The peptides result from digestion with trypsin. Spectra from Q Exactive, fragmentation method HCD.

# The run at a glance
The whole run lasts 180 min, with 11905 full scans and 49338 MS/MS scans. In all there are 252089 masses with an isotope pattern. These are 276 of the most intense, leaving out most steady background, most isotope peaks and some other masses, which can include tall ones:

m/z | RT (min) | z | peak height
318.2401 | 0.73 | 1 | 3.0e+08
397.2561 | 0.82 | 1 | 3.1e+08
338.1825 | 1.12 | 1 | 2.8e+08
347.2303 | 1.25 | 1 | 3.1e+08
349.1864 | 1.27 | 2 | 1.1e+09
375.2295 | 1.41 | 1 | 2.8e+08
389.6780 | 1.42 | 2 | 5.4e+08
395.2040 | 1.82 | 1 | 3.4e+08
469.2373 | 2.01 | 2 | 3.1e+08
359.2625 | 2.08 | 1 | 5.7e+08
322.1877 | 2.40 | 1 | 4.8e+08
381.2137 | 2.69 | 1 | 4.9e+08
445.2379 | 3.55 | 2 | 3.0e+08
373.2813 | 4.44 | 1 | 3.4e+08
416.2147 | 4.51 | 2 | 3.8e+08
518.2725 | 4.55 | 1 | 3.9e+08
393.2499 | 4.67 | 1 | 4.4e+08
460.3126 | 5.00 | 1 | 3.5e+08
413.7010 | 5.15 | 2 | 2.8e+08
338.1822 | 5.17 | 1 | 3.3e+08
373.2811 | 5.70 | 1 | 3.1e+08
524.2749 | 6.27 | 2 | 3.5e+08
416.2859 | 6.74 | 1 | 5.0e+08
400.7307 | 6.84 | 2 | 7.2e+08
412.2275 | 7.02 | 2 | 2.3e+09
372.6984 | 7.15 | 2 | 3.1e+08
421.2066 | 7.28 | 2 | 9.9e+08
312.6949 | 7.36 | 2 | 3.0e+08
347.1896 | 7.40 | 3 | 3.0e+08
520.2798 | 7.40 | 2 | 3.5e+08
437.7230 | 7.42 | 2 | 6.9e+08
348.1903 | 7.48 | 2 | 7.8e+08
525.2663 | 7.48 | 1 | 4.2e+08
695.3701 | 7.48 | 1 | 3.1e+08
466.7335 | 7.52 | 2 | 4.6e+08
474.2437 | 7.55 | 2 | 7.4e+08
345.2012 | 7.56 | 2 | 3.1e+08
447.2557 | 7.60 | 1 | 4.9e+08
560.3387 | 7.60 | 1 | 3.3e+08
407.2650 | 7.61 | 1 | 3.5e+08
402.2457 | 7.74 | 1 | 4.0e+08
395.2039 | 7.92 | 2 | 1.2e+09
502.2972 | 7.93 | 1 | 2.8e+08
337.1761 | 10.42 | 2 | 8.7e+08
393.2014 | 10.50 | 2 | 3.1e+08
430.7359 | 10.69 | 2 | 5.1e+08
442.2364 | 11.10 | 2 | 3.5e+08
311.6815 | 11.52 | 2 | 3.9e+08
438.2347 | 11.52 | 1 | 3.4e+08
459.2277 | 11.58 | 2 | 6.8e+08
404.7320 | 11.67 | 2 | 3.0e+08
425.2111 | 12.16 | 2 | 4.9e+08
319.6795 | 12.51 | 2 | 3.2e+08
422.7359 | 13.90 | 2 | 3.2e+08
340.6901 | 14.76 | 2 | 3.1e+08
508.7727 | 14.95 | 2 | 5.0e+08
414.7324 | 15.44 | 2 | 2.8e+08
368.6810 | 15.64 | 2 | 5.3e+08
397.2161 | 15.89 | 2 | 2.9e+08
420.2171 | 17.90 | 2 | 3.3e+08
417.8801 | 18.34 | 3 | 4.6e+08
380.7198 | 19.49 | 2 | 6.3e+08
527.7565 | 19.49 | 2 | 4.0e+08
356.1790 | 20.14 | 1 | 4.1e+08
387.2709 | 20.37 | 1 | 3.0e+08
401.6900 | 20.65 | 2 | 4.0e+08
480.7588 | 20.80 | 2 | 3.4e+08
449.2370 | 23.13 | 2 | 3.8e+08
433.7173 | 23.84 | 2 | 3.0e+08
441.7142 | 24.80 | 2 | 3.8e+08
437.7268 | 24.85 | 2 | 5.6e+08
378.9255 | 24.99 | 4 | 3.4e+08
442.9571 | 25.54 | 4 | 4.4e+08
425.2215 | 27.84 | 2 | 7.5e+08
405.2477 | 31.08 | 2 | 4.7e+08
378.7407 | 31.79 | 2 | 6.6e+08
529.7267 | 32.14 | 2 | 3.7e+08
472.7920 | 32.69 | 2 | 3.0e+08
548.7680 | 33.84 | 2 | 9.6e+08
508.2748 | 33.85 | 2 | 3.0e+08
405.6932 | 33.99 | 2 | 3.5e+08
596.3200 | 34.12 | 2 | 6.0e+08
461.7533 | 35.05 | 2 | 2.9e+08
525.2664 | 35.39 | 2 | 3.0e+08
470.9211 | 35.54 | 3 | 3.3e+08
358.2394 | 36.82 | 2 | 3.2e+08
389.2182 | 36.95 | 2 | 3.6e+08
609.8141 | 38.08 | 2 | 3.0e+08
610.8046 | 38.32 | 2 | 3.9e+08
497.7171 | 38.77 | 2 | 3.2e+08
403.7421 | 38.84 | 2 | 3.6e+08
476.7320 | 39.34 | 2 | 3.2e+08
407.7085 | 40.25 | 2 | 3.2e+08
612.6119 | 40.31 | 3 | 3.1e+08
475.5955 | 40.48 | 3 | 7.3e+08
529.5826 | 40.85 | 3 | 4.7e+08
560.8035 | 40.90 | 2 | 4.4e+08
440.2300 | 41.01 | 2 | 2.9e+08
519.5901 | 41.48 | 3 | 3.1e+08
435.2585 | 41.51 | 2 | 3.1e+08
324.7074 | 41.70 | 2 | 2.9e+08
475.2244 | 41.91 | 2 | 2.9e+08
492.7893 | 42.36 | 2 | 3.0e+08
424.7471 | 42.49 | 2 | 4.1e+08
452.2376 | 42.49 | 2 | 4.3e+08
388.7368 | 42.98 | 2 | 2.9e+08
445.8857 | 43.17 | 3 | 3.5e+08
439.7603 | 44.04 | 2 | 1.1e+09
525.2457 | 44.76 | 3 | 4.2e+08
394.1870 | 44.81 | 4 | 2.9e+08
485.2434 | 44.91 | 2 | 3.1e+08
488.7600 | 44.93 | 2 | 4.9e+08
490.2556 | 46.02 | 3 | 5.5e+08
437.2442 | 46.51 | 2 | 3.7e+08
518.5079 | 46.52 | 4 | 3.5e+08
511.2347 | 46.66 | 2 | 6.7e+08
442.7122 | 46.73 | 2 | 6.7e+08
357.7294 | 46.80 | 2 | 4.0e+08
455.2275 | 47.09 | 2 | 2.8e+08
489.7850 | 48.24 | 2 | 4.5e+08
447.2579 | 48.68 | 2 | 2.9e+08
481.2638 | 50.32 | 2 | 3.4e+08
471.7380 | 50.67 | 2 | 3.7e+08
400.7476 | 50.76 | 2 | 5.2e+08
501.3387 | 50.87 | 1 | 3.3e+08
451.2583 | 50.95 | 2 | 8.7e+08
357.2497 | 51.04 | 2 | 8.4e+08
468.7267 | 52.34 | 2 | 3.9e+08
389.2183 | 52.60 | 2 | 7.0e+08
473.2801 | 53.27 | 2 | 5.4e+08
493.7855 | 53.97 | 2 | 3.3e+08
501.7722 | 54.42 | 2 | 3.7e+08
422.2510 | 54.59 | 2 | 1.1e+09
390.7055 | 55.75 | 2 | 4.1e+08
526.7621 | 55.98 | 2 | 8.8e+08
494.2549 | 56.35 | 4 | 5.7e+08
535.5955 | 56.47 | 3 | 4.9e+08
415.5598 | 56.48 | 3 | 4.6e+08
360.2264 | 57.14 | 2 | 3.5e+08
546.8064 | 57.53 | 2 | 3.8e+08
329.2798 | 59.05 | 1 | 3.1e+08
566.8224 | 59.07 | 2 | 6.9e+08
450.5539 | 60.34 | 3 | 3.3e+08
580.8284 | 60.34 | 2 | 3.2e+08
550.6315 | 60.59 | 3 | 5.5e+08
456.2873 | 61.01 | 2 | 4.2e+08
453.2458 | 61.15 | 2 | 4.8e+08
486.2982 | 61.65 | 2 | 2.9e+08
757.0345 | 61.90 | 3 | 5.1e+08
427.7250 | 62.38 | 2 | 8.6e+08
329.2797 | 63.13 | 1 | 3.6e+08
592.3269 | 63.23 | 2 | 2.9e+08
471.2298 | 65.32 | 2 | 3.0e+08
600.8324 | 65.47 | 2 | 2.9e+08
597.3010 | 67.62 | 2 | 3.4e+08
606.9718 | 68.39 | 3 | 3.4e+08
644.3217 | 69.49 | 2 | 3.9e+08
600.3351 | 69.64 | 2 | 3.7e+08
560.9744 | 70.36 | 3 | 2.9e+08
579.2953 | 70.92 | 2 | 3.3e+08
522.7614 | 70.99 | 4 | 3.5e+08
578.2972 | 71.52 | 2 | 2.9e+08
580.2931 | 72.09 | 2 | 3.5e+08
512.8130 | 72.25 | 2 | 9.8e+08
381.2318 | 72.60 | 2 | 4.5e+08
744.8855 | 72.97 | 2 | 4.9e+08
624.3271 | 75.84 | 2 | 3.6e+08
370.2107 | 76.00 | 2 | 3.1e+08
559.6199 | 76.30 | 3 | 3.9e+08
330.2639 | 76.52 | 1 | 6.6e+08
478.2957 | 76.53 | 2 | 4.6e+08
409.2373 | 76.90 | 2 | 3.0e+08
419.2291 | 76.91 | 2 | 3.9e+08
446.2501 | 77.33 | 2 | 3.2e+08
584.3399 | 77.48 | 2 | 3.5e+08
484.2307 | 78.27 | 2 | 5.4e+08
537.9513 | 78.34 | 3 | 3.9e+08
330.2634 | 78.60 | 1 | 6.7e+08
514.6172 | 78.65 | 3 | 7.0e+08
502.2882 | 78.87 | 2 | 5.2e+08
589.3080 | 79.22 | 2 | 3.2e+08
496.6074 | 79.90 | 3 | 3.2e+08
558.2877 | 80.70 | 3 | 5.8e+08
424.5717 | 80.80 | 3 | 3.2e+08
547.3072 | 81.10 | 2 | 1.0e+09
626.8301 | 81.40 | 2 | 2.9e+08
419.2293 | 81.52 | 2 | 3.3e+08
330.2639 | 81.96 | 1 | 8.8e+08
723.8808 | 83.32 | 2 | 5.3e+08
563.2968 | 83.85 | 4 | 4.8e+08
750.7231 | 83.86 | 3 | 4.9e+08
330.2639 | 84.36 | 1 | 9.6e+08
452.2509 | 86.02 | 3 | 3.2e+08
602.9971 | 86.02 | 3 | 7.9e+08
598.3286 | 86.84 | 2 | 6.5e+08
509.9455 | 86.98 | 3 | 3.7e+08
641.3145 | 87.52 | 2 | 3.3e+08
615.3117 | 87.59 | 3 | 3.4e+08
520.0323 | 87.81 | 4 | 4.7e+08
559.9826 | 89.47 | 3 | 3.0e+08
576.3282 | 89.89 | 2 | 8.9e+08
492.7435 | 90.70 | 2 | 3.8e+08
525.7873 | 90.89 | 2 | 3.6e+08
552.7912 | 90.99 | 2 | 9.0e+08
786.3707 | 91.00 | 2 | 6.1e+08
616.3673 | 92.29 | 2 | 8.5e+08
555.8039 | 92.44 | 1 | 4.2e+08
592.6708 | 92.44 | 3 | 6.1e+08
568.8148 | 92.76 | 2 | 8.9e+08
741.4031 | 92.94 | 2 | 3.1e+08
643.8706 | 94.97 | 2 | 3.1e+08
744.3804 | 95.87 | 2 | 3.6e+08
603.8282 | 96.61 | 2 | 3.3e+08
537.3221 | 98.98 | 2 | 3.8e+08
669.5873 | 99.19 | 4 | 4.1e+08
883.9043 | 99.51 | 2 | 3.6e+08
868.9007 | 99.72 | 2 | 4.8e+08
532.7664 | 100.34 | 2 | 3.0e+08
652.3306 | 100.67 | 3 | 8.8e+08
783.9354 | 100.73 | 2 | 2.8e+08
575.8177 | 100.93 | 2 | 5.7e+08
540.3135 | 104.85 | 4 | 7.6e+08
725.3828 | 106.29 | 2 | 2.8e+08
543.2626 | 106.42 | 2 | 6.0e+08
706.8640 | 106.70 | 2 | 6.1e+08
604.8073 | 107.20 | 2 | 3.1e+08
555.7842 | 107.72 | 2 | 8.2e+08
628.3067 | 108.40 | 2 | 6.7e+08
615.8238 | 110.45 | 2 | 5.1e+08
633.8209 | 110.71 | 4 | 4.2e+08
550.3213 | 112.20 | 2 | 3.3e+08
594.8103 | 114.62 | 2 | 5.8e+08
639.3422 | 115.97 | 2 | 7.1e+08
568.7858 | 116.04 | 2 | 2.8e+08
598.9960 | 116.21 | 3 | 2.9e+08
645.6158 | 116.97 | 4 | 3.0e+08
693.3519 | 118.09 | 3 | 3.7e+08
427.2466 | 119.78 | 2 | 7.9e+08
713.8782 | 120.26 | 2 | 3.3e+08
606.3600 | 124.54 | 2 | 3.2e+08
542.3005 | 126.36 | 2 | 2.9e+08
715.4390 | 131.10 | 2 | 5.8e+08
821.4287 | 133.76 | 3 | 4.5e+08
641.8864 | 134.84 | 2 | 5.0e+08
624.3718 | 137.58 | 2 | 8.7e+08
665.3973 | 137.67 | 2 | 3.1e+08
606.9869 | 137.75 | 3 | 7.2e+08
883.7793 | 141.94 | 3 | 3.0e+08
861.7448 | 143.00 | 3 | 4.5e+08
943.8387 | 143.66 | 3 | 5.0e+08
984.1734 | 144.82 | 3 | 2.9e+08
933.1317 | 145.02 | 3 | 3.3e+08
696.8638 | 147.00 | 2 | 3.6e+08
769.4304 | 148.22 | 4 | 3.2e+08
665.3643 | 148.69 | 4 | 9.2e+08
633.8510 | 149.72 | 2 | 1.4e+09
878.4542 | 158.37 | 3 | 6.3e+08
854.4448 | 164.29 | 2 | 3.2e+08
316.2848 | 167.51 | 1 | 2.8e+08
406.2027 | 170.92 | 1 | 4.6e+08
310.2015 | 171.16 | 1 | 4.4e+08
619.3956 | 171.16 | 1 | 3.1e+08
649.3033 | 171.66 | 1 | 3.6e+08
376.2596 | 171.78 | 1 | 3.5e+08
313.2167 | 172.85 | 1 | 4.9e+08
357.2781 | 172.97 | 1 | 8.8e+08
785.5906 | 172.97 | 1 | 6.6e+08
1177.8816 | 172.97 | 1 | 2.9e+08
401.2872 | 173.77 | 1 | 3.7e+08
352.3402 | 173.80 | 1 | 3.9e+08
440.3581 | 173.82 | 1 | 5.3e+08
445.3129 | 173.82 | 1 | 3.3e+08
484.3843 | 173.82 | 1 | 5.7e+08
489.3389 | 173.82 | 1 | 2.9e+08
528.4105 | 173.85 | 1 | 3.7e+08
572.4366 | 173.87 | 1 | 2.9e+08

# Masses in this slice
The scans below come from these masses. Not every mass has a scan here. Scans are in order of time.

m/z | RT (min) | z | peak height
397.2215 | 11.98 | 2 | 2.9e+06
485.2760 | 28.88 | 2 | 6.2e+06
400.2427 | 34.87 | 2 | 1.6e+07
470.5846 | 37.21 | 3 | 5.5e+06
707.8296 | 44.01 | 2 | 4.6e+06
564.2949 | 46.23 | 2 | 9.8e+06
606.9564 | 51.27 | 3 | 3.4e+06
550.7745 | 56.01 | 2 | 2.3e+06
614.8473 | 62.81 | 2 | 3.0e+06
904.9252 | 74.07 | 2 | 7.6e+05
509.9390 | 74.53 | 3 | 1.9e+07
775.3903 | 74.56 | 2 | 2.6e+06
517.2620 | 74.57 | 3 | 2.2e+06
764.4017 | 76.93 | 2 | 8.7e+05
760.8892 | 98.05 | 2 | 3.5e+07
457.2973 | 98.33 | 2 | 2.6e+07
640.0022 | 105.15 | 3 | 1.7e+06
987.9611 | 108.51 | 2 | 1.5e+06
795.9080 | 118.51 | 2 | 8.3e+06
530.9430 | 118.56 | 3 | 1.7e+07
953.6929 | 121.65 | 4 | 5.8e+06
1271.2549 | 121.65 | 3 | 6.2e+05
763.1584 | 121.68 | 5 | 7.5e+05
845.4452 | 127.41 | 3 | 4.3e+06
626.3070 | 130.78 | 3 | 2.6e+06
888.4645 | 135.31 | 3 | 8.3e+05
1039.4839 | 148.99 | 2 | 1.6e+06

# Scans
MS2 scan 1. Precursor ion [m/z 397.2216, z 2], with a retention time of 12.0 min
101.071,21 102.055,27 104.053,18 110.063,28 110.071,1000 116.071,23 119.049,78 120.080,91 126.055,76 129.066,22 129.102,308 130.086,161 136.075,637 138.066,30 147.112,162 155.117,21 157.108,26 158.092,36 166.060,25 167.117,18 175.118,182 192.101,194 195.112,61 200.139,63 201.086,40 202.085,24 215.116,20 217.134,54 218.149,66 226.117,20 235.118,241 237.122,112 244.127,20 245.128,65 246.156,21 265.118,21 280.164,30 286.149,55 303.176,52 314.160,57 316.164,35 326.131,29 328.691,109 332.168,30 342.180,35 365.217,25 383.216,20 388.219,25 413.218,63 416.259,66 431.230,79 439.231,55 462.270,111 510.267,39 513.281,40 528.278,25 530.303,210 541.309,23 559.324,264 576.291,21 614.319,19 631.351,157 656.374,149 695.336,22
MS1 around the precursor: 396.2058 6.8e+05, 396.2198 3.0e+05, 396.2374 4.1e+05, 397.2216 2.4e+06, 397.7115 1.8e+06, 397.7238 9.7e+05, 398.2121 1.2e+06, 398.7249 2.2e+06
Labelled peaks: 110.071 = Imm-H, 120.080 = Imm-F, 129.102 = y1-H2O, 130.086 = y1-NH3, 147.112 = y1, 167.117 = int. PP-CO, 195.112 = int. PP, 200.139 = y2-H2O, 215.116 = b4^2, 217.134 = int. PF-CO, 218.149 = y2, 235.118 = b2, 245.128 = int. PF, 280.164 = y5^2, 314.160 = b3-H2O, 316.164 = int. PFA, 328.691 = y6^2, 332.168 = b3, 342.180 = int. PPF, 365.217 = y3, 388.219 = precursor-H2O^2, 413.218 = int. PPFA, 439.231 = int. PPPF, 462.270 = y4, 510.267 = int. PPPFA, 559.324 = y5, 576.291 = b5, 656.374 = y6
Candidate: HPPPFAK
Confidence: 99%

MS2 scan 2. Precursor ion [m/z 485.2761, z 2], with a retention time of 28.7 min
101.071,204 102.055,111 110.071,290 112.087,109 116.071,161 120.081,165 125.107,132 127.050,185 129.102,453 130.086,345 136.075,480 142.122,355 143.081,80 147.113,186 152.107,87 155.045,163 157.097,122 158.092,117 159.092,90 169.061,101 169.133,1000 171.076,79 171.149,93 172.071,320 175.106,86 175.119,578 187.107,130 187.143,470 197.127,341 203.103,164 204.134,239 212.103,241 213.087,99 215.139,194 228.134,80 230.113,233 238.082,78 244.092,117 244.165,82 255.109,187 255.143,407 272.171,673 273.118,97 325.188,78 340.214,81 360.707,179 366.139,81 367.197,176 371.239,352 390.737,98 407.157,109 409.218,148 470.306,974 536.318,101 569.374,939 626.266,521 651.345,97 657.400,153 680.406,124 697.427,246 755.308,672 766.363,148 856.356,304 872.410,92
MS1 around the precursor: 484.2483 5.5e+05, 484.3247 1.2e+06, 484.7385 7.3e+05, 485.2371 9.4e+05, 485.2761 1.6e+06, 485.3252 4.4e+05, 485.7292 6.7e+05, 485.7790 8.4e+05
Labelled peaks: 101.071 = Imm-Q, 112.087 = Imm-R-NH3, 155.045 = b2-NH3, 158.092 = y1-NH3, 172.071 = b2, 175.119 = y1, 255.109 = b3-H2O, 255.143 = y2-NH3, 272.171 = y2, 273.118 = b3, 371.239 = y3, 390.737 = y7-H2O^2, 470.306 = y4, 569.374 = y5, 680.406 = y6-NH3, 697.427 = y6
Candidate: GNTQVVVPR
Confidence: 99%

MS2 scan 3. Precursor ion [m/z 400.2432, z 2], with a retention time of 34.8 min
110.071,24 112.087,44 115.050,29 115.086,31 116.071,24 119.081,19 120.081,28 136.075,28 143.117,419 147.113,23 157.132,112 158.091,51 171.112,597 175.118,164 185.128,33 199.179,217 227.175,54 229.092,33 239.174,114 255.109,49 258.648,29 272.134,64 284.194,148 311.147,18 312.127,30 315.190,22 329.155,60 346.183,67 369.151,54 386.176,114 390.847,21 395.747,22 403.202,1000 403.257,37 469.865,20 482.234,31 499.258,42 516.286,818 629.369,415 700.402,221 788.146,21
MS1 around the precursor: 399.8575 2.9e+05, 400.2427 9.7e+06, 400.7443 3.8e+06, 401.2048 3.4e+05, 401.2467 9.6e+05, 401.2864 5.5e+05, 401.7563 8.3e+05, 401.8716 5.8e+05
Labelled peaks: 112.087 = Imm-R-NH3, 115.050 = int. GG, 143.117 = a2, 157.132 = int. AI-CO, 158.091 = y1-NH3, 171.112 = b2, 175.118 = y1, 185.128 = int. AI, 199.179 = int. IL-CO, 227.175 = int. IL, 229.092 = int. GGN, 258.648 = y5^2, 272.134 = y2-NH3, 284.194 = b3, 315.190 = y6^2, 329.155 = y3-NH3, 346.183 = y3, 386.176 = y4-NH3, 403.202 = y4, 499.258 = y5-NH3, 516.286 = y5, 629.369 = y6, 700.402 = y7
Candidate: VAILGGNR
Confidence: 65%
Runners-up: VAIIGGNR [35%]

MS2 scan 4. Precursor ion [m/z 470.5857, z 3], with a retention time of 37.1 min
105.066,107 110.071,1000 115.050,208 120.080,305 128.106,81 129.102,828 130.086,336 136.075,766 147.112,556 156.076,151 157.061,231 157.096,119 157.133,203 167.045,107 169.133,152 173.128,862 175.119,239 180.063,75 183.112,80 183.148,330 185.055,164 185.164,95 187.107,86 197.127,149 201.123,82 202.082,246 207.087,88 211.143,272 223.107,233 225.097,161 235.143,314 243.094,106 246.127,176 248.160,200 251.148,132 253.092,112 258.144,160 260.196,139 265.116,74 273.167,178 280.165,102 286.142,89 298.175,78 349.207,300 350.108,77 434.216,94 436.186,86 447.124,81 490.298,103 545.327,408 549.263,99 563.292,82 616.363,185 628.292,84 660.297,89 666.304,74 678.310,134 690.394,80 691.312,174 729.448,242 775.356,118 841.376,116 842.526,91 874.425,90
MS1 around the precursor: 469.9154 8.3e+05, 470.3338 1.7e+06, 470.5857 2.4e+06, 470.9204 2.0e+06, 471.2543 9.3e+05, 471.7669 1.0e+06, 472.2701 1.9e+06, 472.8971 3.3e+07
Labelled peaks: 110.071 = Imm-H, 120.080 = Imm-F, 175.119 = y1, 187.107 = b2, 286.142 = y4^2, 434.216 = y3, 628.292 = y5, 775.356 = y6, 874.425 = y7
Candidate: VSHPIVFGHC(+57.02)VR as its M+2 isotope
Confidence: 80%

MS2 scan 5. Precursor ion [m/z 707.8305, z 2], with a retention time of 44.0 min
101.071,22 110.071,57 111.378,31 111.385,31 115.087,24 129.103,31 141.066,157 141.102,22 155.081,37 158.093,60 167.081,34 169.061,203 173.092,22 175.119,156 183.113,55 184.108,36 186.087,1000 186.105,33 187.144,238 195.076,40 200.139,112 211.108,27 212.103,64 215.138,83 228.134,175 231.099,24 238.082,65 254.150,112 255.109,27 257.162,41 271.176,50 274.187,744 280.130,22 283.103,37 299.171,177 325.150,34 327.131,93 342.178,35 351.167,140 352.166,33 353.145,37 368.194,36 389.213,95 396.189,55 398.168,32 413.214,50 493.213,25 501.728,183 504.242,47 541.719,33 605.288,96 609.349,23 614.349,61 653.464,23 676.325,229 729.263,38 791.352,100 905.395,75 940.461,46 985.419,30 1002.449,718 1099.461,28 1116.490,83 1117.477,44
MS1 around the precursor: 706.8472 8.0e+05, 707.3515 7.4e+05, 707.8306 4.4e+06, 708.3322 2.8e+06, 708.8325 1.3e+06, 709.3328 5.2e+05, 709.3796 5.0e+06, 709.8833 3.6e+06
Labelled peaks: 155.081 = int. AT-H2O, 158.093 = a2, 169.061 = b2-NH3, 173.092 = int. AT, 175.119 = y1, 184.108 = int. NP-CO, 186.087 = b2, 200.139 = int. NL-CO, 212.103 = int. NP, 228.134 = int. NL, 257.162 = y2-NH3, 271.176 = a3, 274.187 = y2, 299.171 = b3, 327.131 = int. PND, 342.178 = int. NLN, 389.213 = y3, 396.189 = b4-NH3, 398.168 = int. PNDA, 413.214 = b4, 493.213 = y9-NH3^2, 501.728 = y9^2, 504.242 = y4, 605.288 = y5, 676.325 = y6, 791.352 = y7, 905.395 = y8, 985.419 = y9-NH3, 1002.449 = y9, 1099.461 = y10-NH3, 1116.490 = y10
Candidate: ANLNPNDATDDVR
Confidence: 99%

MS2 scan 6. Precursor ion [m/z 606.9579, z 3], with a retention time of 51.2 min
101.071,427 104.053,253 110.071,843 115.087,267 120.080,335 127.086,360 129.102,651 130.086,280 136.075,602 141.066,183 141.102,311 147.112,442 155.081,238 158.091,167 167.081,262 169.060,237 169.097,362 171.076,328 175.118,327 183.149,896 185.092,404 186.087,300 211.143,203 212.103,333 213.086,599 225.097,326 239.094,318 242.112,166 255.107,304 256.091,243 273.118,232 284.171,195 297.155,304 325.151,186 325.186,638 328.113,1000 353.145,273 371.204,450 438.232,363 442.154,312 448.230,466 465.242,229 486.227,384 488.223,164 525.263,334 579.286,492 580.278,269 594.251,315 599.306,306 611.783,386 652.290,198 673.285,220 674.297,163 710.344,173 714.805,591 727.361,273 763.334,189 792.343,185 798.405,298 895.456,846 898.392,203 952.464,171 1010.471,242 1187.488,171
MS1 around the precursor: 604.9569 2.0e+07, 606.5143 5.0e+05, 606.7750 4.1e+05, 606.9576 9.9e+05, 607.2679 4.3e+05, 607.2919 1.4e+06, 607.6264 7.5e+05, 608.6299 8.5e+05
Labelled peaks: 101.071 = a1, 110.071 = Imm-H, 129.102 = y1-H2O, 130.086 = y1-NH3, 141.102 = int. PA-CO, 147.112 = y1, 158.091 = a2, 167.081 = int. SP-H2O, 169.060 = b2-NH3, 169.097 = int. PA, 183.149 = int. PI-CO, 185.092 = int. SP, 186.087 = b2, 211.143 = int. PI, 212.103 = int. NP, 213.086 = int. PD, 225.097 = int. SH, 242.112 = int. GSP, 255.107 = b3-H2O, 256.091 = b3-NH3, 273.118 = b3, 284.171 = y2, 297.155 = int. PAQ, 325.186 = int. PIN, 328.113 = int. PDD, 353.145 = b4-NH3, 371.204 = y3, 442.154 = int. NPDD, 448.230 = y8^2, 465.242 = b5-H2O, 486.227 = y4, 525.263 = int. PAQID, 579.286 = b6-H2O, 580.278 = b6-NH3, 599.306 = y5, 611.783 = y11^2, 652.290 = int. PINPDD, 710.344 = y6-NH3, 727.361 = y6, 792.343 = b8-NH3, 798.405 = y7, 895.456 = y8, 1010.471 = y9
Candidate: QGSPINPDDPAQIDSHK
Confidence: 99%

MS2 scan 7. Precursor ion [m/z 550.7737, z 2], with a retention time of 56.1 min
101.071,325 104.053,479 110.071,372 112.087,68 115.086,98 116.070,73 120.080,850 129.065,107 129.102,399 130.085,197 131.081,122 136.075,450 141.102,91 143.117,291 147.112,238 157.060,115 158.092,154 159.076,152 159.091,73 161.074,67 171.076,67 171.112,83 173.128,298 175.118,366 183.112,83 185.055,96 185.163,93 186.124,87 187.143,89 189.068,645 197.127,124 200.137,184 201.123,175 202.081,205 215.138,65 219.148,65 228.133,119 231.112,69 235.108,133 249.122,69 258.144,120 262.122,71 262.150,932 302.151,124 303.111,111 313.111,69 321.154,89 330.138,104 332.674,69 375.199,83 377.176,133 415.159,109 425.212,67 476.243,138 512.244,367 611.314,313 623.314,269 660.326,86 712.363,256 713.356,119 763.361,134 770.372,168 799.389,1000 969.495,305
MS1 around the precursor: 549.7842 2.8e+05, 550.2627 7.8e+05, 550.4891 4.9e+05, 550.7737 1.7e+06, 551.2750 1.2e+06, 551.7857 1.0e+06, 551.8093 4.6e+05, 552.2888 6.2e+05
Labelled peaks: 104.053 = Imm-M, 112.087 = Imm-R-NH3, 136.075 = Imm-Y, 158.092 = y1-NH3, 161.074 = a2, 175.118 = y1, 189.068 = b2, 258.144 = int. GIS, 302.151 = b3, 321.154 = y2-NH3, 425.212 = y3, 476.243 = y9-H2O^2, 512.244 = y4, 611.314 = y5, 712.363 = y6, 763.361 = b8, 799.389 = y7, 969.495 = y9
Candidate: MGISTVSSYR
Confidence: 99%

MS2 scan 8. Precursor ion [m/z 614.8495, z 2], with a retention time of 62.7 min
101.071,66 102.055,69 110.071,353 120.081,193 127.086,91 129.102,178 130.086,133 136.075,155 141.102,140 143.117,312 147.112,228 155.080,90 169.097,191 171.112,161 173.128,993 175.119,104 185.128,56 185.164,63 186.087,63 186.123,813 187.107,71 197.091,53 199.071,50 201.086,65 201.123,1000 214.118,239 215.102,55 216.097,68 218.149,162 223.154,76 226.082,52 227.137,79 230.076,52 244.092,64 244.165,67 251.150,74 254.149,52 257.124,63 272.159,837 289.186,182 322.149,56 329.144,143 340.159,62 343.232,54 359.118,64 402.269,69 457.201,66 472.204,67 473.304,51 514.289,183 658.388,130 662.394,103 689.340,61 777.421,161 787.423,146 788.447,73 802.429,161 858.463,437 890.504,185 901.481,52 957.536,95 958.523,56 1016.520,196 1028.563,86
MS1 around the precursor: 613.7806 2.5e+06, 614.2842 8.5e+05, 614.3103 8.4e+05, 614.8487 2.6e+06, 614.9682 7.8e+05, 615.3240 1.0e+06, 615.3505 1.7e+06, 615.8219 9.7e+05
Labelled peaks: 102.055 = Imm-E, 129.102 = y1-H2O, 130.086 = y1-NH3, 143.117 = int. AV-CO, 147.112 = y1, 171.112 = int. AV, 173.128 = a2, 185.128 = int. LA, 186.087 = int. AN, 201.086 = int. AE, 201.123 = b2, 218.149 = y2, 244.165 = a3, 254.149 = b3-H2O, 257.124 = int. ANA, 272.159 = b3, 289.186 = y3, 402.269 = y4, 473.304 = y5, 658.388 = y7, 787.423 = y8, 858.463 = y9, 957.536 = y10, 1028.563 = y11
Candidate: SLAVAEANAIAAK
Confidence: 99%

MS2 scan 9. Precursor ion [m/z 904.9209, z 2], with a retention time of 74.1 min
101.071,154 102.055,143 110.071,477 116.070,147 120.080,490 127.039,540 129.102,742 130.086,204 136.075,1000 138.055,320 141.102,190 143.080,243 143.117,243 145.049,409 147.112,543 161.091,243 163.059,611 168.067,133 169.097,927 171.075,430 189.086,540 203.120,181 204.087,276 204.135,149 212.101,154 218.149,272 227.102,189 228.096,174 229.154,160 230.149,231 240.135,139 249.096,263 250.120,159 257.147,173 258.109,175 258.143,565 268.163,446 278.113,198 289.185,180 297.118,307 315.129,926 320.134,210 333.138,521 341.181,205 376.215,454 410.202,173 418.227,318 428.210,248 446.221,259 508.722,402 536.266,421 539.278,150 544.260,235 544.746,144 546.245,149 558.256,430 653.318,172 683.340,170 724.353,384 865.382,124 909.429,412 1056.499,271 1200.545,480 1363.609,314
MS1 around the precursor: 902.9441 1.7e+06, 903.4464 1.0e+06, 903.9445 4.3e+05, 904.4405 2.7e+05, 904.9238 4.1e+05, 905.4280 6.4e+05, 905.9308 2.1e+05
Labelled peaks: 101.071 = Imm-Q, 120.080 = Imm-F, 129.102 = y1-H2O, 130.086 = y1-NH3, 136.075 = Imm-Y, 143.080 = int. AA, 147.112 = y1, 161.091 = a2, 171.075 = b2-H2O, 189.086 = b2, 218.149 = y2, 240.135 = int. SGI-H2O, 258.109 = b3-H2O, 258.143 = int. SGI, 278.113 = int. NY, 289.185 = y3, 315.129 = b4-H2O, 333.138 = b4, 376.215 = y4, 418.227 = a5, 428.210 = b5-H2O, 446.221 = b5, 539.278 = y5, 653.318 = y6, 724.353 = y7, 909.429 = y9, 1056.499 = y10, 1200.545 = y12, 1363.609 = y13
Candidate: STSGIYGSFGQANYSAAK
Confidence: 99%

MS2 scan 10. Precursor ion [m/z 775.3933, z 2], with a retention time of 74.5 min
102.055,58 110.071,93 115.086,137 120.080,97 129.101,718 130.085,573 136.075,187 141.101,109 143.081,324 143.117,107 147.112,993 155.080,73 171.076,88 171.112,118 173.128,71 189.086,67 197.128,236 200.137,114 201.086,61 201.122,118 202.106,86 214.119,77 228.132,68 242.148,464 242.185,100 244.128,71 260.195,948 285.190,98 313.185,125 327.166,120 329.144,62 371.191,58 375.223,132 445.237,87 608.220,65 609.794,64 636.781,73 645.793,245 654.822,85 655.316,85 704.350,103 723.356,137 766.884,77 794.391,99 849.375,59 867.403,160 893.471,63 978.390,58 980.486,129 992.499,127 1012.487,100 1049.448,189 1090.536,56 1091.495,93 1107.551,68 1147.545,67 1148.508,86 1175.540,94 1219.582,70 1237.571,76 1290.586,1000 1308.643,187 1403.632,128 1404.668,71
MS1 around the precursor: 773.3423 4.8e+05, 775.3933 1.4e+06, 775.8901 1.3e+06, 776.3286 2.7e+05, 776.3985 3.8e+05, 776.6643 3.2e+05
Labelled peaks: 102.055 = Imm-E, 115.086 = a2, 129.101 = y1-H2O, 130.085 = y1-NH3, 143.081 = b2, 143.117 = int. AV-CO, 147.112 = y1, 171.112 = int. AV, 201.086 = int. AE, 214.119 = int. VN, 242.148 = b3, 242.185 = y2-H2O, 260.195 = y2, 285.190 = a4, 313.185 = b4, 329.144 = int. AEQ, 371.191 = int. EQL, 375.223 = y3, 654.822 = y12^2, 704.350 = y13^2, 723.356 = b8-NH3, 766.884 = precursor-NH3^2, 867.403 = y8, 980.486 = y9, 1090.536 = y10-H2O, 1219.582 = y11-H2O, 1290.586 = b13, 1308.643 = y12
Candidate: AAVAEQLGVNAEDIK + a sodium ion in place of a proton (+21.982 Da) (site open)
Confidence: 90%

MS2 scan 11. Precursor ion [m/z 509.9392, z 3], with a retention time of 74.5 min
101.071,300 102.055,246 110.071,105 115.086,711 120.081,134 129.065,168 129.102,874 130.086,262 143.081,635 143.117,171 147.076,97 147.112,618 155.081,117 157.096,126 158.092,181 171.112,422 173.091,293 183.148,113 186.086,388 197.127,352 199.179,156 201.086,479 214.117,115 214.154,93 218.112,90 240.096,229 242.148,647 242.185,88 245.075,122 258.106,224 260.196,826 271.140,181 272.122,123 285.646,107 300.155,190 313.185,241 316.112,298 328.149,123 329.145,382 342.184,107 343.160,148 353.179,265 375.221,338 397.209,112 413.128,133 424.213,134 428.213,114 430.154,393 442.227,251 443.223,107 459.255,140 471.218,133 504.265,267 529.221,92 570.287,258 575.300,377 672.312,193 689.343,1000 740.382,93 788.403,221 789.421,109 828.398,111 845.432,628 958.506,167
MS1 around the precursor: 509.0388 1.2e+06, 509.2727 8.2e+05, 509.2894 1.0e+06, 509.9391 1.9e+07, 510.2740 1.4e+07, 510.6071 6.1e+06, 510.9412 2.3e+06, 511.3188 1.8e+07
Compared with scan 10, this peptide measures about 21.98 Da lighter. Recurring here: scan 10's b2, b3, b4, y1, y2 and y3. Shifted by that mass: scan 10's y8 to 845.432.
Labelled peaks: 101.071 = Imm-Q, 102.055 = Imm-E, 115.086 = a2, 129.102 = y1-H2O, 130.086 = y1-NH3, 143.081 = b2, 143.117 = int. AV-CO, 147.112 = y1, 157.096 = int. GV, 158.092 = int. NA-CO, 171.112 = int. AV, 173.091 = int. AE-CO, 186.086 = int. NA, 201.086 = int. AE, 214.117 = int. VN, 214.154 = a3, 240.096 = int. EQ-H2O, 242.148 = b3, 242.185 = y2-H2O, 245.075 = int. ED, 258.106 = int. EQ, 260.196 = y2, 271.140 = int. GVN, 300.155 = int. VAE, 313.185 = b4, 316.112 = int. AED, 329.145 = int. AEQ, 375.221 = y3, 424.213 = b5-H2O, 428.213 = int. VAEQ, 430.154 = int. NAED, 442.227 = b5, 504.265 = y4, 570.287 = b6, 575.300 = y5, 672.312 = y6-NH3, 689.343 = y6, 788.403 = y7, 828.398 = y8-NH3, 845.432 = y8
Candidate: AAVAEQLGVNAEDIK
Confidence: 99%

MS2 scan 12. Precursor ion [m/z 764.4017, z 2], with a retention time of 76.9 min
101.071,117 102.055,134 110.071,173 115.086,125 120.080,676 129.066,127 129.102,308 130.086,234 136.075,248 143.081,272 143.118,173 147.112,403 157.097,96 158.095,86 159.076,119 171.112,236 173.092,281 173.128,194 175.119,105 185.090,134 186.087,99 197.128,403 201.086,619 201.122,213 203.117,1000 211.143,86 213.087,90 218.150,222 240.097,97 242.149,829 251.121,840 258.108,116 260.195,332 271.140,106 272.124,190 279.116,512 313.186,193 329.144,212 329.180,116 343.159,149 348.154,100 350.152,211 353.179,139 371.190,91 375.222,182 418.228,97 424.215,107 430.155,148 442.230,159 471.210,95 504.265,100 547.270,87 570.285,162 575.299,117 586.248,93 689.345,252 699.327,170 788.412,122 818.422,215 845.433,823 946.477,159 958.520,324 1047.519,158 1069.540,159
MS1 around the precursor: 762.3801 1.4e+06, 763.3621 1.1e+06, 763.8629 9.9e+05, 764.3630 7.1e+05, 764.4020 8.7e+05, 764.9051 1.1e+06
The same neutral mass as scan 11, in a different charge state, but 2 min later. The peaks in common include that scan's y1, y2, y3, y4, y5, y6, y7 and y8.
Labelled peaks: 101.071 = Imm-Q, 102.055 = Imm-E, 115.086 = a2, 129.102 = y1-H2O, 130.086 = y1-NH3, 143.081 = b2, 147.112 = y1, 242.149 = b3, 260.195 = y2, 271.140 = int. GVN, 313.186 = b4, 329.144 = int. AEQ, 353.179 = int. EQL-H2O, 371.190 = int. EQL, 375.222 = y3, 424.215 = b5-H2O, 430.155 = int. NAED, 442.230 = b5, 504.265 = y4, 570.285 = b6, 575.299 = y5, 689.345 = y6, 788.412 = y7, 845.433 = y8, 958.520 = y9, 1069.540 = y10-NH3
Candidate: AAVAEQLGVNAEDIK
Confidence: 99%

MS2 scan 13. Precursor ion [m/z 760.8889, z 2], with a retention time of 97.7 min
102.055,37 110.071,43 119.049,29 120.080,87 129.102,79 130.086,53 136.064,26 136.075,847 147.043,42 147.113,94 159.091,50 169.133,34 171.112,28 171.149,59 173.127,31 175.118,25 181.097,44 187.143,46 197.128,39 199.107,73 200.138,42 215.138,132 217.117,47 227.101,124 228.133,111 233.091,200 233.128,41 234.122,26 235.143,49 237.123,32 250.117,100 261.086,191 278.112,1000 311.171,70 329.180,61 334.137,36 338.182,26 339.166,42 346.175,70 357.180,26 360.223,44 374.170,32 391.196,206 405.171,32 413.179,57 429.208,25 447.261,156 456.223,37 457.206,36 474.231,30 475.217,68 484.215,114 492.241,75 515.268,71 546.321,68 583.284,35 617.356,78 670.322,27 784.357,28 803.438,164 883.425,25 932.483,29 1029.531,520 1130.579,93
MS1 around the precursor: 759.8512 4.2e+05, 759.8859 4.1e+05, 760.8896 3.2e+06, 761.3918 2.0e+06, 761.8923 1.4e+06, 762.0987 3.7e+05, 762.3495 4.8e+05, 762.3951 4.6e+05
Labelled peaks: 102.055 = Imm-E, 129.102 = y1-H2O, 130.086 = y1-NH3, 136.075 = Imm-Y, 147.113 = y1, 159.091 = Imm-W, 171.112 = int. AV, 181.097 = int. TP-H2O, 187.143 = int. LT-CO, 197.128 = int. LT-H2O, 199.107 = int. TP, 200.138 = int. NL-CO, 215.138 = int. LT, 227.101 = int. PE, 228.133 = int. NL, 250.117 = a2, 261.086 = b2-NH3, 278.112 = b2, 311.171 = int. NLT-H2O, 329.180 = int. NLT, 360.223 = y4, 374.170 = b3-NH3, 391.196 = b3, 413.179 = int. PEW, 447.261 = y5, 474.231 = b4-H2O, 475.217 = b4-NH3, 484.215 = int. PEWA, 492.241 = b4, 515.268 = y10^2, 546.321 = y6, 583.284 = int. PEWAV, 617.356 = y7, 803.438 = y8, 932.483 = y9, 1029.531 = y10, 1130.579 = y11
Candidate: YNLTPEWAVSGGVK
Confidence: 99%

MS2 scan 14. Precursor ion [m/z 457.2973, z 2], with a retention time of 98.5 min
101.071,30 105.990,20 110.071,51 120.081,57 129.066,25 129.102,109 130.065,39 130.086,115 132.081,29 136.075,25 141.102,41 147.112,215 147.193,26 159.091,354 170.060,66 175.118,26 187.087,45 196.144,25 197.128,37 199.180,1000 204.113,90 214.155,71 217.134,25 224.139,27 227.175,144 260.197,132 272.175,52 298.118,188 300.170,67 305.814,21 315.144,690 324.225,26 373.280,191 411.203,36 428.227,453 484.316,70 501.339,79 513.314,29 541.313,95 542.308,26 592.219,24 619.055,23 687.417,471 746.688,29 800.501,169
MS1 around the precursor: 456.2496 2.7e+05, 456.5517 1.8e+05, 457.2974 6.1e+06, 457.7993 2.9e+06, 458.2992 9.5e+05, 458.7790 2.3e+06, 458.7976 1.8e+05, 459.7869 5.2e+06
Labelled peaks: 101.071 = Imm-Q, 129.102 = y1-H2O, 130.086 = y1-NH3, 147.112 = y1, 159.091 = Imm-W, 260.197 = y2, 272.175 = a2, 300.170 = b2, 373.280 = y3, 411.203 = b3-NH3, 428.227 = b3, 513.314 = a4, 541.313 = b4, 800.501 = y6
Candidate: LWQLLLK
Confidence: 85%

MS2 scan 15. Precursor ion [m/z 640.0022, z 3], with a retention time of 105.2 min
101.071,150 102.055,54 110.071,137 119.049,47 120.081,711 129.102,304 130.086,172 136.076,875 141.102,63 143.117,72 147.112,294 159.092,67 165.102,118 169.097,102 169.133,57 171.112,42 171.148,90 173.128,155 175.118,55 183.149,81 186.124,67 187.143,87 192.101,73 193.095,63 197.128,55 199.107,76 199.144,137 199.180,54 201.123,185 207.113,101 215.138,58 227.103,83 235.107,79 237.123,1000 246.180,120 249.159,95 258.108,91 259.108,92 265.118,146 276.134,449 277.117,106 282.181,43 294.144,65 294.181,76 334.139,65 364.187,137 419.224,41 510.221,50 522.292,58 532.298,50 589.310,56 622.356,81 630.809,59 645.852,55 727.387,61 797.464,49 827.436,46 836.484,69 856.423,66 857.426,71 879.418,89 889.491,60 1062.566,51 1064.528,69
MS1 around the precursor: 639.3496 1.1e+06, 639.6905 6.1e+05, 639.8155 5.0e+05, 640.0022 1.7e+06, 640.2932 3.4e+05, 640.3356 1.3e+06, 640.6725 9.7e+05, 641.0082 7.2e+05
Labelled peaks: 101.071 = Imm-Q, 102.055 = Imm-E, 120.081 = Imm-F, 129.102 = y1-H2O, 130.086 = y1-NH3, 136.076 = Imm-Y, 147.112 = y1, 173.128 = int. SL-CO, 201.123 = int. SL, 237.123 = a2, 246.180 = y2, 259.108 = int. FE-H2O, 265.118 = b2, 277.117 = int. FE, 334.139 = b3-H2O, 364.187 = int. YSL, 522.292 = y4, 589.310 = y9^2, 645.852 = y10^2, 727.387 = y11^2, 827.436 = y13^2, 879.418 = y7, 1064.528 = y8
Candidate: TYSLYLLK(+57.02)NQDFEVK
Confidence: 90%

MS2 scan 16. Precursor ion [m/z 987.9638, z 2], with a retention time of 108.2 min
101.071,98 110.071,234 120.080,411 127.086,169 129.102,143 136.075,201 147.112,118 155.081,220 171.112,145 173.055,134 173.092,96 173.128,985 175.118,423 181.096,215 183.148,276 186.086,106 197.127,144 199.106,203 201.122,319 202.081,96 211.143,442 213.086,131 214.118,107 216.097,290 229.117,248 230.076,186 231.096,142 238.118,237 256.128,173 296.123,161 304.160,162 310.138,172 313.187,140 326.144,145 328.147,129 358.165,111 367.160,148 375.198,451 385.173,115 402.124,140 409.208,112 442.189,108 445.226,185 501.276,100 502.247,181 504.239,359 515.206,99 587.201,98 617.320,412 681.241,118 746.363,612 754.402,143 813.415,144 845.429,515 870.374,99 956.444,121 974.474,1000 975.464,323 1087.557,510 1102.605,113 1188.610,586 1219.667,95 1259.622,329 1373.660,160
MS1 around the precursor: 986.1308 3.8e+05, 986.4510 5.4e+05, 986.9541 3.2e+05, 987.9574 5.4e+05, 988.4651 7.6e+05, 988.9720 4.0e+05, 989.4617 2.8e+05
Labelled peaks: 155.081 = int. AT-H2O, 171.112 = int. IG, 173.055 = int. GD, 173.092 = int. AT, 173.128 = a2, 175.118 = y1, 186.086 = int. NA, 201.122 = b2, 202.081 = int. DN-CO, 229.117 = int. EV, 230.076 = int. DN, 304.160 = y2, 375.198 = y3, 402.124 = int. GDND, 504.239 = y4, 617.320 = y5, 746.363 = y6, 845.429 = y7, 974.474 = y8, 1087.557 = y9, 1188.610 = y10
Candidate: SIGDNDNATIEVELEAER
Confidence: 99%

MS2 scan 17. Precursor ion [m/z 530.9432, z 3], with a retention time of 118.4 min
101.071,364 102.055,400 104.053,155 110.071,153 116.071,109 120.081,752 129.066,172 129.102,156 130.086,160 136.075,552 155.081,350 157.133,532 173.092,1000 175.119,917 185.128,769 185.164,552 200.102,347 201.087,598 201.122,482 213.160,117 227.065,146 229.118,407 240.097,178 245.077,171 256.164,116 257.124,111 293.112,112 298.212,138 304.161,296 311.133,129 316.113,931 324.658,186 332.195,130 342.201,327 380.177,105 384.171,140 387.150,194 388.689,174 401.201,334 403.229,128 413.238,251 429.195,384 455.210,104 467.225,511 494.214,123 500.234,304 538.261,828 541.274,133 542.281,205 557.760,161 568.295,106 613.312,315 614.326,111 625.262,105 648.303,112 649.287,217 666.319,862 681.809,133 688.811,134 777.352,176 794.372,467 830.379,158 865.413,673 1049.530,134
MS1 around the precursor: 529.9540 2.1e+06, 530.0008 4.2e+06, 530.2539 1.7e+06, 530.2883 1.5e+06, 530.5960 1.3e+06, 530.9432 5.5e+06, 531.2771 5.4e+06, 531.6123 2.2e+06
Labelled peaks: 101.071 = Imm-Q, 102.055 = Imm-E, 136.075 = Imm-Y, 157.133 = int. IA-CO, 173.092 = a2, 175.119 = y1, 185.128 = int. IA, 200.102 = int. AQ, 201.087 = b2, 201.122 = int. DI-CO, 227.065 = int. ED-H2O, 229.118 = int. DI, 245.077 = int. ED, 256.164 = int. AIA, 257.124 = int. QQ, 293.112 = int. YE, 298.212 = int. IIA, 304.161 = y2, 316.113 = b3, 324.658 = y5-H2O^2, 342.201 = int. DII, 388.689 = y6-H2O^2, 401.201 = a4, 413.238 = int. DIIA, 429.195 = b4, 467.225 = y3, 538.261 = y4, 542.281 = b5, 613.312 = b6, 648.303 = y5-H2O, 649.287 = y5-NH3, 666.319 = y5, 777.352 = y6-NH3, 794.372 = y6, 865.413 = y7, 1049.530 = y9
Candidate: AEDIIAIAQQAYER
Confidence: 99%

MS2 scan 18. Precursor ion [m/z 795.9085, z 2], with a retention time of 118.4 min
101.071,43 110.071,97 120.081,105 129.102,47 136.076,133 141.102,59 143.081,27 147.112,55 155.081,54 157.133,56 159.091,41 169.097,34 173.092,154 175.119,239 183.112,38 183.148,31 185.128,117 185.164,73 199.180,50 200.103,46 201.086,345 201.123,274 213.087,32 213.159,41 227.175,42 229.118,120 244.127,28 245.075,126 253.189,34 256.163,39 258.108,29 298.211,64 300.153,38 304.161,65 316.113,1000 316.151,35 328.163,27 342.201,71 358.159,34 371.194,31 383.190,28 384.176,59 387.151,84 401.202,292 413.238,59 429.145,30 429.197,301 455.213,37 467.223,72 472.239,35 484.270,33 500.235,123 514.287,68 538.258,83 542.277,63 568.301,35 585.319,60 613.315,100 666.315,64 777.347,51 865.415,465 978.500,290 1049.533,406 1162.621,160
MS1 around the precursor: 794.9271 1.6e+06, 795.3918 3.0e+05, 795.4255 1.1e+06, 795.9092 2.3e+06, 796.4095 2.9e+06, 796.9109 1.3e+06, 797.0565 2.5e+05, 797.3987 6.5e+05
The same neutral mass as scan 17, at another charge and at about the same time. Shared peaks include scan 17's b6, y1, y2, y3, y4, y5, y7 and y9.
Labelled peaks: 101.071 = Imm-Q, 136.076 = Imm-Y, 157.133 = int. IA-CO, 173.092 = a2, 175.119 = y1, 185.128 = int. IA, 199.180 = int. II-CO, 200.103 = int. AQ, 201.086 = b2, 201.123 = int. DI-CO, 227.175 = int. II, 229.118 = int. DI, 245.075 = int. ED, 256.163 = int. AIA, 298.211 = int. IIA, 304.161 = y2, 316.113 = b3, 328.163 = int. AQQ, 342.201 = int. DII, 358.159 = int. EDI, 401.202 = a4, 413.238 = int. DIIA, 429.197 = b4, 467.223 = y3, 514.287 = a5, 538.258 = y4, 542.277 = b5, 585.319 = a6, 613.315 = b6, 666.315 = y5, 777.347 = y6-NH3, 865.415 = y7, 978.500 = y8, 1049.533 = y9, 1162.621 = y10
Candidate: AEDIIAIAQQAYER
Confidence: 99%

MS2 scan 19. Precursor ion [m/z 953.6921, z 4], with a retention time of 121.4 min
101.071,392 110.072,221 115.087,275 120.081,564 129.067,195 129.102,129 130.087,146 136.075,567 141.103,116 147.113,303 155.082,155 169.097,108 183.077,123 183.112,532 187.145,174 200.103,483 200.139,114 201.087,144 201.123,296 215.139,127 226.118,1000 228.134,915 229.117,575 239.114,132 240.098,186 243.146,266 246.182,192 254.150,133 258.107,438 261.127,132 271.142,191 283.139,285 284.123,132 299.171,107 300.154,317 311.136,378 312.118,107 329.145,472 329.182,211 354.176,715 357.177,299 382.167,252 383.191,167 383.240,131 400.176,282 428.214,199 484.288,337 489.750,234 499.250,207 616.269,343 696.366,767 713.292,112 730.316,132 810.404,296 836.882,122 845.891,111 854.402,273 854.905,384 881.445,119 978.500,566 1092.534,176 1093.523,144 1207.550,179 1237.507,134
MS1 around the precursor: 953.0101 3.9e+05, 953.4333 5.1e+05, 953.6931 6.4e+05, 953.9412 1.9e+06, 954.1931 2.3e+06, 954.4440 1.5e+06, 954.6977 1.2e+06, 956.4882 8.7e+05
Labelled peaks: 101.071 = a2, 110.072 = Imm-H, 120.081 = Imm-F, 129.067 = b2, 129.102 = y1-H2O, 130.087 = y1-NH3, 136.075 = Imm-Y, 141.103 = int. PA-CO, 147.113 = y1, 155.082 = int. PG, 169.097 = int. PA, 183.077 = int. EA-H2O, 200.103 = int. AQ, 200.139 = a3, 201.087 = int. EA, 201.123 = int. VE-CO, 226.118 = int. PQ, 228.134 = b3, 229.117 = int. VE, 239.114 = int. TH, 240.098 = int. QE-H2O, 246.182 = y2, 258.107 = int. QE, 271.142 = int. AAQ, 283.139 = int. NPA, 284.123 = int. PGE, 300.154 = int. AVE, 311.136 = int. AQE-H2O, 329.145 = int. AQE, 329.182 = a4, 354.176 = int. PQQ, 357.177 = b4, 383.240 = y3, 428.214 = b5, 484.288 = y4, 489.750 = y9^2, 499.250 = b6, 616.269 = int. PQQFD, 696.366 = y6, 730.316 = int. PQQFDN, 810.404 = y7, 845.891 = y15-NH3^2, 854.402 = y15^2, 854.905 = y15^2+i, 881.445 = y8, 978.500 = y9, 1092.534 = y10
Candidate: GAVEAAQEIYDNHPGEYFLPQQFDNPANPDTHVK
Confidence: 90%

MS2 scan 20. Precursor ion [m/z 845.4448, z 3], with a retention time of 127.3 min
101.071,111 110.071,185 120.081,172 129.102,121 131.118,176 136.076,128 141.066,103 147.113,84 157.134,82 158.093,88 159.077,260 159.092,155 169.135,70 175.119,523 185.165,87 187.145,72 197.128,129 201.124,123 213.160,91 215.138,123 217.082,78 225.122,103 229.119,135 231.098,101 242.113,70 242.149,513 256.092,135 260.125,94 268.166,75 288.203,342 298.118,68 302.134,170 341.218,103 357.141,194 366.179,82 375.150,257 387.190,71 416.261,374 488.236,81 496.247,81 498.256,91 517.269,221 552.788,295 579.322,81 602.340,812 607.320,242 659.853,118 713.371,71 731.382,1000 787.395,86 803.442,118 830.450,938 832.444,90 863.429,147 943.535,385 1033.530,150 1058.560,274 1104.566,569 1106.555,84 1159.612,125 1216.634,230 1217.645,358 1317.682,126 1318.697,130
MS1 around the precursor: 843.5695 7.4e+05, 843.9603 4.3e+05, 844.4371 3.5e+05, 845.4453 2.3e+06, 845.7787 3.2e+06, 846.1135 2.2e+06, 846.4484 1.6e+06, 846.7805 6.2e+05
Labelled peaks: 101.071 = Imm-Q, 110.071 = Imm-H, 141.066 = int. TG-H2O, 158.093 = y1-NH3, 159.077 = int. TG, 159.092 = Imm-W, 169.135 = int. PV-CO, 175.119 = y1, 185.165 = int. LV-CO, 187.145 = int. IT-CO, 197.128 = int. PV, 201.124 = int. VT, 213.160 = int. LV, 215.138 = int. IT, 217.082 = int. TD, 225.122 = b2-NH3, 229.119 = int. VE, 231.098 = int. TE, 242.113 = int. TGT-H2O, 242.149 = b2, 260.125 = int. TGT, 288.203 = y2, 302.134 = int. TEA, 341.218 = b3, 366.179 = int. VEH, 375.150 = int. TGTD, 416.261 = y3, 498.256 = int. PVTEA, 517.269 = b9^2, 552.788 = b10^2, 579.322 = a5, 602.340 = y4, 607.320 = b5, 659.853 = b12^2, 713.371 = y5-H2O, 731.382 = y5, 787.395 = b15-H2O^2, 803.442 = b7, 830.450 = y6, 943.535 = y7, 1033.530 = b9, 1058.560 = y8, 1104.566 = b10, 1159.612 = y9, 1216.634 = y10, 1217.645 = b11, 1317.682 = y11, 1318.697 = b12
Candidate: LQVEHPVTEAITGTDLVEWQLR
Confidence: 99%

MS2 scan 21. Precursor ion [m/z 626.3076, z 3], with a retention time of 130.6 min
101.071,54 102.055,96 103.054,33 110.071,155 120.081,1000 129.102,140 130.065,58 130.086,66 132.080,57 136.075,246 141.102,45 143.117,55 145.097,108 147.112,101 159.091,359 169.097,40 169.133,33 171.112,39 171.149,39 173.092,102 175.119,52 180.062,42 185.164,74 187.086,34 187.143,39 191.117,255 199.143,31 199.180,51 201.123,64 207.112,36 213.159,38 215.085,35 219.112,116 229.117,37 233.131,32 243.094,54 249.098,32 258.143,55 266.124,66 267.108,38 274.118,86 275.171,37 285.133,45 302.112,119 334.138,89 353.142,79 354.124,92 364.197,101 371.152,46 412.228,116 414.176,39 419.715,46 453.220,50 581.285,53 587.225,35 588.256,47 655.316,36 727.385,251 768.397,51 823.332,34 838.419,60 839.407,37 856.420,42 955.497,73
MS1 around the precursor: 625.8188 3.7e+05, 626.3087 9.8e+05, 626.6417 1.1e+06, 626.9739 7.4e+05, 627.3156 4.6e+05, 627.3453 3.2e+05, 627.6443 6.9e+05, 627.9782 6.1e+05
Labelled peaks: 101.071 = Imm-Q, 102.055 = Imm-E, 110.071 = Imm-H, 120.081 = Imm-F, 129.102 = y1-H2O, 130.086 = y1-NH3, 141.102 = int. PA-CO, 143.117 = int. AV-CO, 145.097 = int. TA-CO, 147.112 = y1, 159.091 = Imm-W, 169.097 = int. PA, 171.112 = int. AV, 171.149 = int. VV-CO, 173.092 = int. TA, 191.117 = a2, 199.143 = int. VV, 201.123 = int. VE-CO, 219.112 = b2, 229.117 = int. VE, 258.143 = y2-NH3, 266.124 = int. HQ, 274.118 = int. DW-CO, 275.171 = y2, 285.133 = int. FH, 302.112 = int. DW, 334.138 = b3, 364.197 = y6^2, 412.228 = y3, 419.715 = y7-H2O^2, 453.220 = int. PAFH, 727.385 = y6, 838.419 = y7-H2O, 839.407 = y7-NH3, 856.420 = y7, 955.497 = y8
Candidate: FADWMTAVVEPAFHQK
Confidence: 99%

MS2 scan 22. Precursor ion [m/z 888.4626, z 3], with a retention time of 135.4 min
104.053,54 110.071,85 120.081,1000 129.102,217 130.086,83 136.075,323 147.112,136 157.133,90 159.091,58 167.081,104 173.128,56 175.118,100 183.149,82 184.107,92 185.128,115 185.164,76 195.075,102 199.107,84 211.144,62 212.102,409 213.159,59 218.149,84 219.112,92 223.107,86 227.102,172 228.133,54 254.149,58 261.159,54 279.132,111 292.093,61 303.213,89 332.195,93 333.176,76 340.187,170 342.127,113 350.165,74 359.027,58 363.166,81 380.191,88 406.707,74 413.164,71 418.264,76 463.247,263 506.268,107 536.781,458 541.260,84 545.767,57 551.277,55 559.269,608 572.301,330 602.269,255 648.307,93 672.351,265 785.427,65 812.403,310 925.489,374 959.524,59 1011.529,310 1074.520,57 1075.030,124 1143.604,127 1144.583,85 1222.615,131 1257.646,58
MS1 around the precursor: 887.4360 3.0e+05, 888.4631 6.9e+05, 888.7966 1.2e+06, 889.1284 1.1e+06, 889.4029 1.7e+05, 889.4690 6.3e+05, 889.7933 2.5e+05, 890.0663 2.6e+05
Labelled peaks: 104.053 = Imm-M, 120.081 = Imm-F, 129.102 = y1-H2O, 130.086 = y1-NH3, 147.112 = y1, 157.133 = int. AL-CO, 183.149 = int. PI-CO, 184.107 = int. NP-CO, 185.128 = int. AL, 199.107 = int. PE-CO, 211.144 = int. PI, 212.102 = int. NP, 218.149 = y2, 219.112 = int. FA, 227.102 = int. PE, 261.159 = int. IF, 332.195 = int. IFA, 333.176 = y3, 340.187 = int. PEI, 342.127 = int. PED, 350.165 = b6^2, 406.707 = b7^2, 413.164 = int. PEDA, 463.247 = b8^2, 506.268 = y9^2, 536.781 = b9^2, 541.260 = y5-H2O, 551.277 = int. PNPEI, 559.269 = y5, 572.301 = b10^2, 602.269 = b5, 672.351 = y6, 785.427 = y7, 812.403 = b7, 925.489 = b8, 1011.529 = y9, 1143.604 = b10, 1144.583 = y21-NH3^2, 1222.615 = y11
Candidate: RMAQDPIIFALANPNPEILPEDAK
Confidence: 99%

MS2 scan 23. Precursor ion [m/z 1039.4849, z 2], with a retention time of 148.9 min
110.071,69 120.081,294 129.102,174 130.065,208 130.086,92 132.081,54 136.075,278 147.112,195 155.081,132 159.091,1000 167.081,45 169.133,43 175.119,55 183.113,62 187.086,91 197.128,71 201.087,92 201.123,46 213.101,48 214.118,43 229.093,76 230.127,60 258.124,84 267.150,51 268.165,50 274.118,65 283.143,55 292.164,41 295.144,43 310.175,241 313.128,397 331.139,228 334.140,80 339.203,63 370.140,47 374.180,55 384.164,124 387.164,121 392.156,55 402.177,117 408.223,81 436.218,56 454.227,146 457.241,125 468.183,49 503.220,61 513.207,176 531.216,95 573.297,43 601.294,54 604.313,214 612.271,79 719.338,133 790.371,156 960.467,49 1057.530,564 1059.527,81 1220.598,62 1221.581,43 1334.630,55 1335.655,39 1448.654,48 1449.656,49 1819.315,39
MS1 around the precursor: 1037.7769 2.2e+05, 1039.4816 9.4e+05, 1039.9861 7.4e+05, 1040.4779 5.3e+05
Labelled peaks: 120.081 = Imm-F, 129.102 = y1-H2O, 130.086 = y1-NH3, 136.075 = Imm-Y, 147.112 = y1, 155.081 = int. PG, 159.091 = Imm-W, 201.087 = int. AE, 214.118 = int. VN, 229.093 = int. NN, 230.127 = int. WA-CO, 258.124 = int. WA, 267.150 = int. FF-CO, 268.165 = int. PGI, 274.118 = int. SW, 292.164 = y2-H2O, 295.144 = int. FF, 310.175 = y2, 313.128 = b3-H2O, 331.139 = b3, 334.140 = int. ADF, 339.203 = int. PGIA, 374.180 = a4, 384.164 = b4-H2O, 387.164 = int. WAE, 392.156 = int. NNY, 402.177 = b4, 454.227 = int. PGIAD, 457.241 = y3, 503.220 = a5, 513.207 = b5-H2O, 531.216 = b5, 601.294 = int. PGIADF, 604.313 = y4, 612.271 = b6-H2O, 719.338 = y5, 790.371 = y6, 960.467 = y8, 1057.530 = y9, 1220.598 = y10, 1334.630 = y11
Candidate: GSWAEVNNYPGIADFFYK
Confidence: 99%

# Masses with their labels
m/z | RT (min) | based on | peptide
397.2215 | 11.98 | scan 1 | HPPPFAK
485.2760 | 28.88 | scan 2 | GNTQVVVPR
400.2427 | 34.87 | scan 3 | VAILGGNR (I or L uncertain)
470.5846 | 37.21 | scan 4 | VSHPIVFGHC(+57.02)VR as its M+2 isotope (uncertain)
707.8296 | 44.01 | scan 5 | ANLNPNDATDDVR
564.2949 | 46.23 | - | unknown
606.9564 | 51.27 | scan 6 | QGSPINPDDPAQIDSHK
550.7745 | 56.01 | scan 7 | MGISTVSSYR
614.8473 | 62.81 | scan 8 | SLAVAEANAIAAK
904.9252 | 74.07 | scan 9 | STSGIYGSFGQANYSAAK
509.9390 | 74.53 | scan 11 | AAVAEQLGVNAEDIK
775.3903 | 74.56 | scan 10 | AAVAEQLGVNAEDIK with a sodium ion in place of a proton (+21.982 Da) (unlocalised)
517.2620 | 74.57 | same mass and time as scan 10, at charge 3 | AAVAEQLGVNAEDIK with a sodium ion in place of a proton (+21.982 Da); the site is not settled
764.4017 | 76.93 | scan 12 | AAVAEQLGVNAEDIK
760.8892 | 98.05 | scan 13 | YNLTPEWAVSGGVK
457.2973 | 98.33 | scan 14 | LWQLLLK
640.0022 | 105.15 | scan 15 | TYSLYLLK(+57.02)NQDFEVK
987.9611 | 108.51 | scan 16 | SIGDNDNATIEVELEAER
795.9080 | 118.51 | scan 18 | AEDIIAIAQQAYER
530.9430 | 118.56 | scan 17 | AEDIIAIAQQAYER
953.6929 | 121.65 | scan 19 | GAVEAAQEIYDNHPGEYFLPQQFDNPANPDTHVK
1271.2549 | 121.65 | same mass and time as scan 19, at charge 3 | GAVEAAQEIYDNHPGEYFLPQQFDNPANPDTHVK
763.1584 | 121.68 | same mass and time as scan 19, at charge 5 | GAVEAAQEIYDNHPGEYFLPQQFDNPANPDTHVK
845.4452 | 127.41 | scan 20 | LQVEHPVTEAITGTDLVEWQLR
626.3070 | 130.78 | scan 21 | FADWMTAVVEPAFHQK
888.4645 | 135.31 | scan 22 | RMAQDPIIFALANPNPEILPEDAK
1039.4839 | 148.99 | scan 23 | GSWAEVNNYPGIADFFYK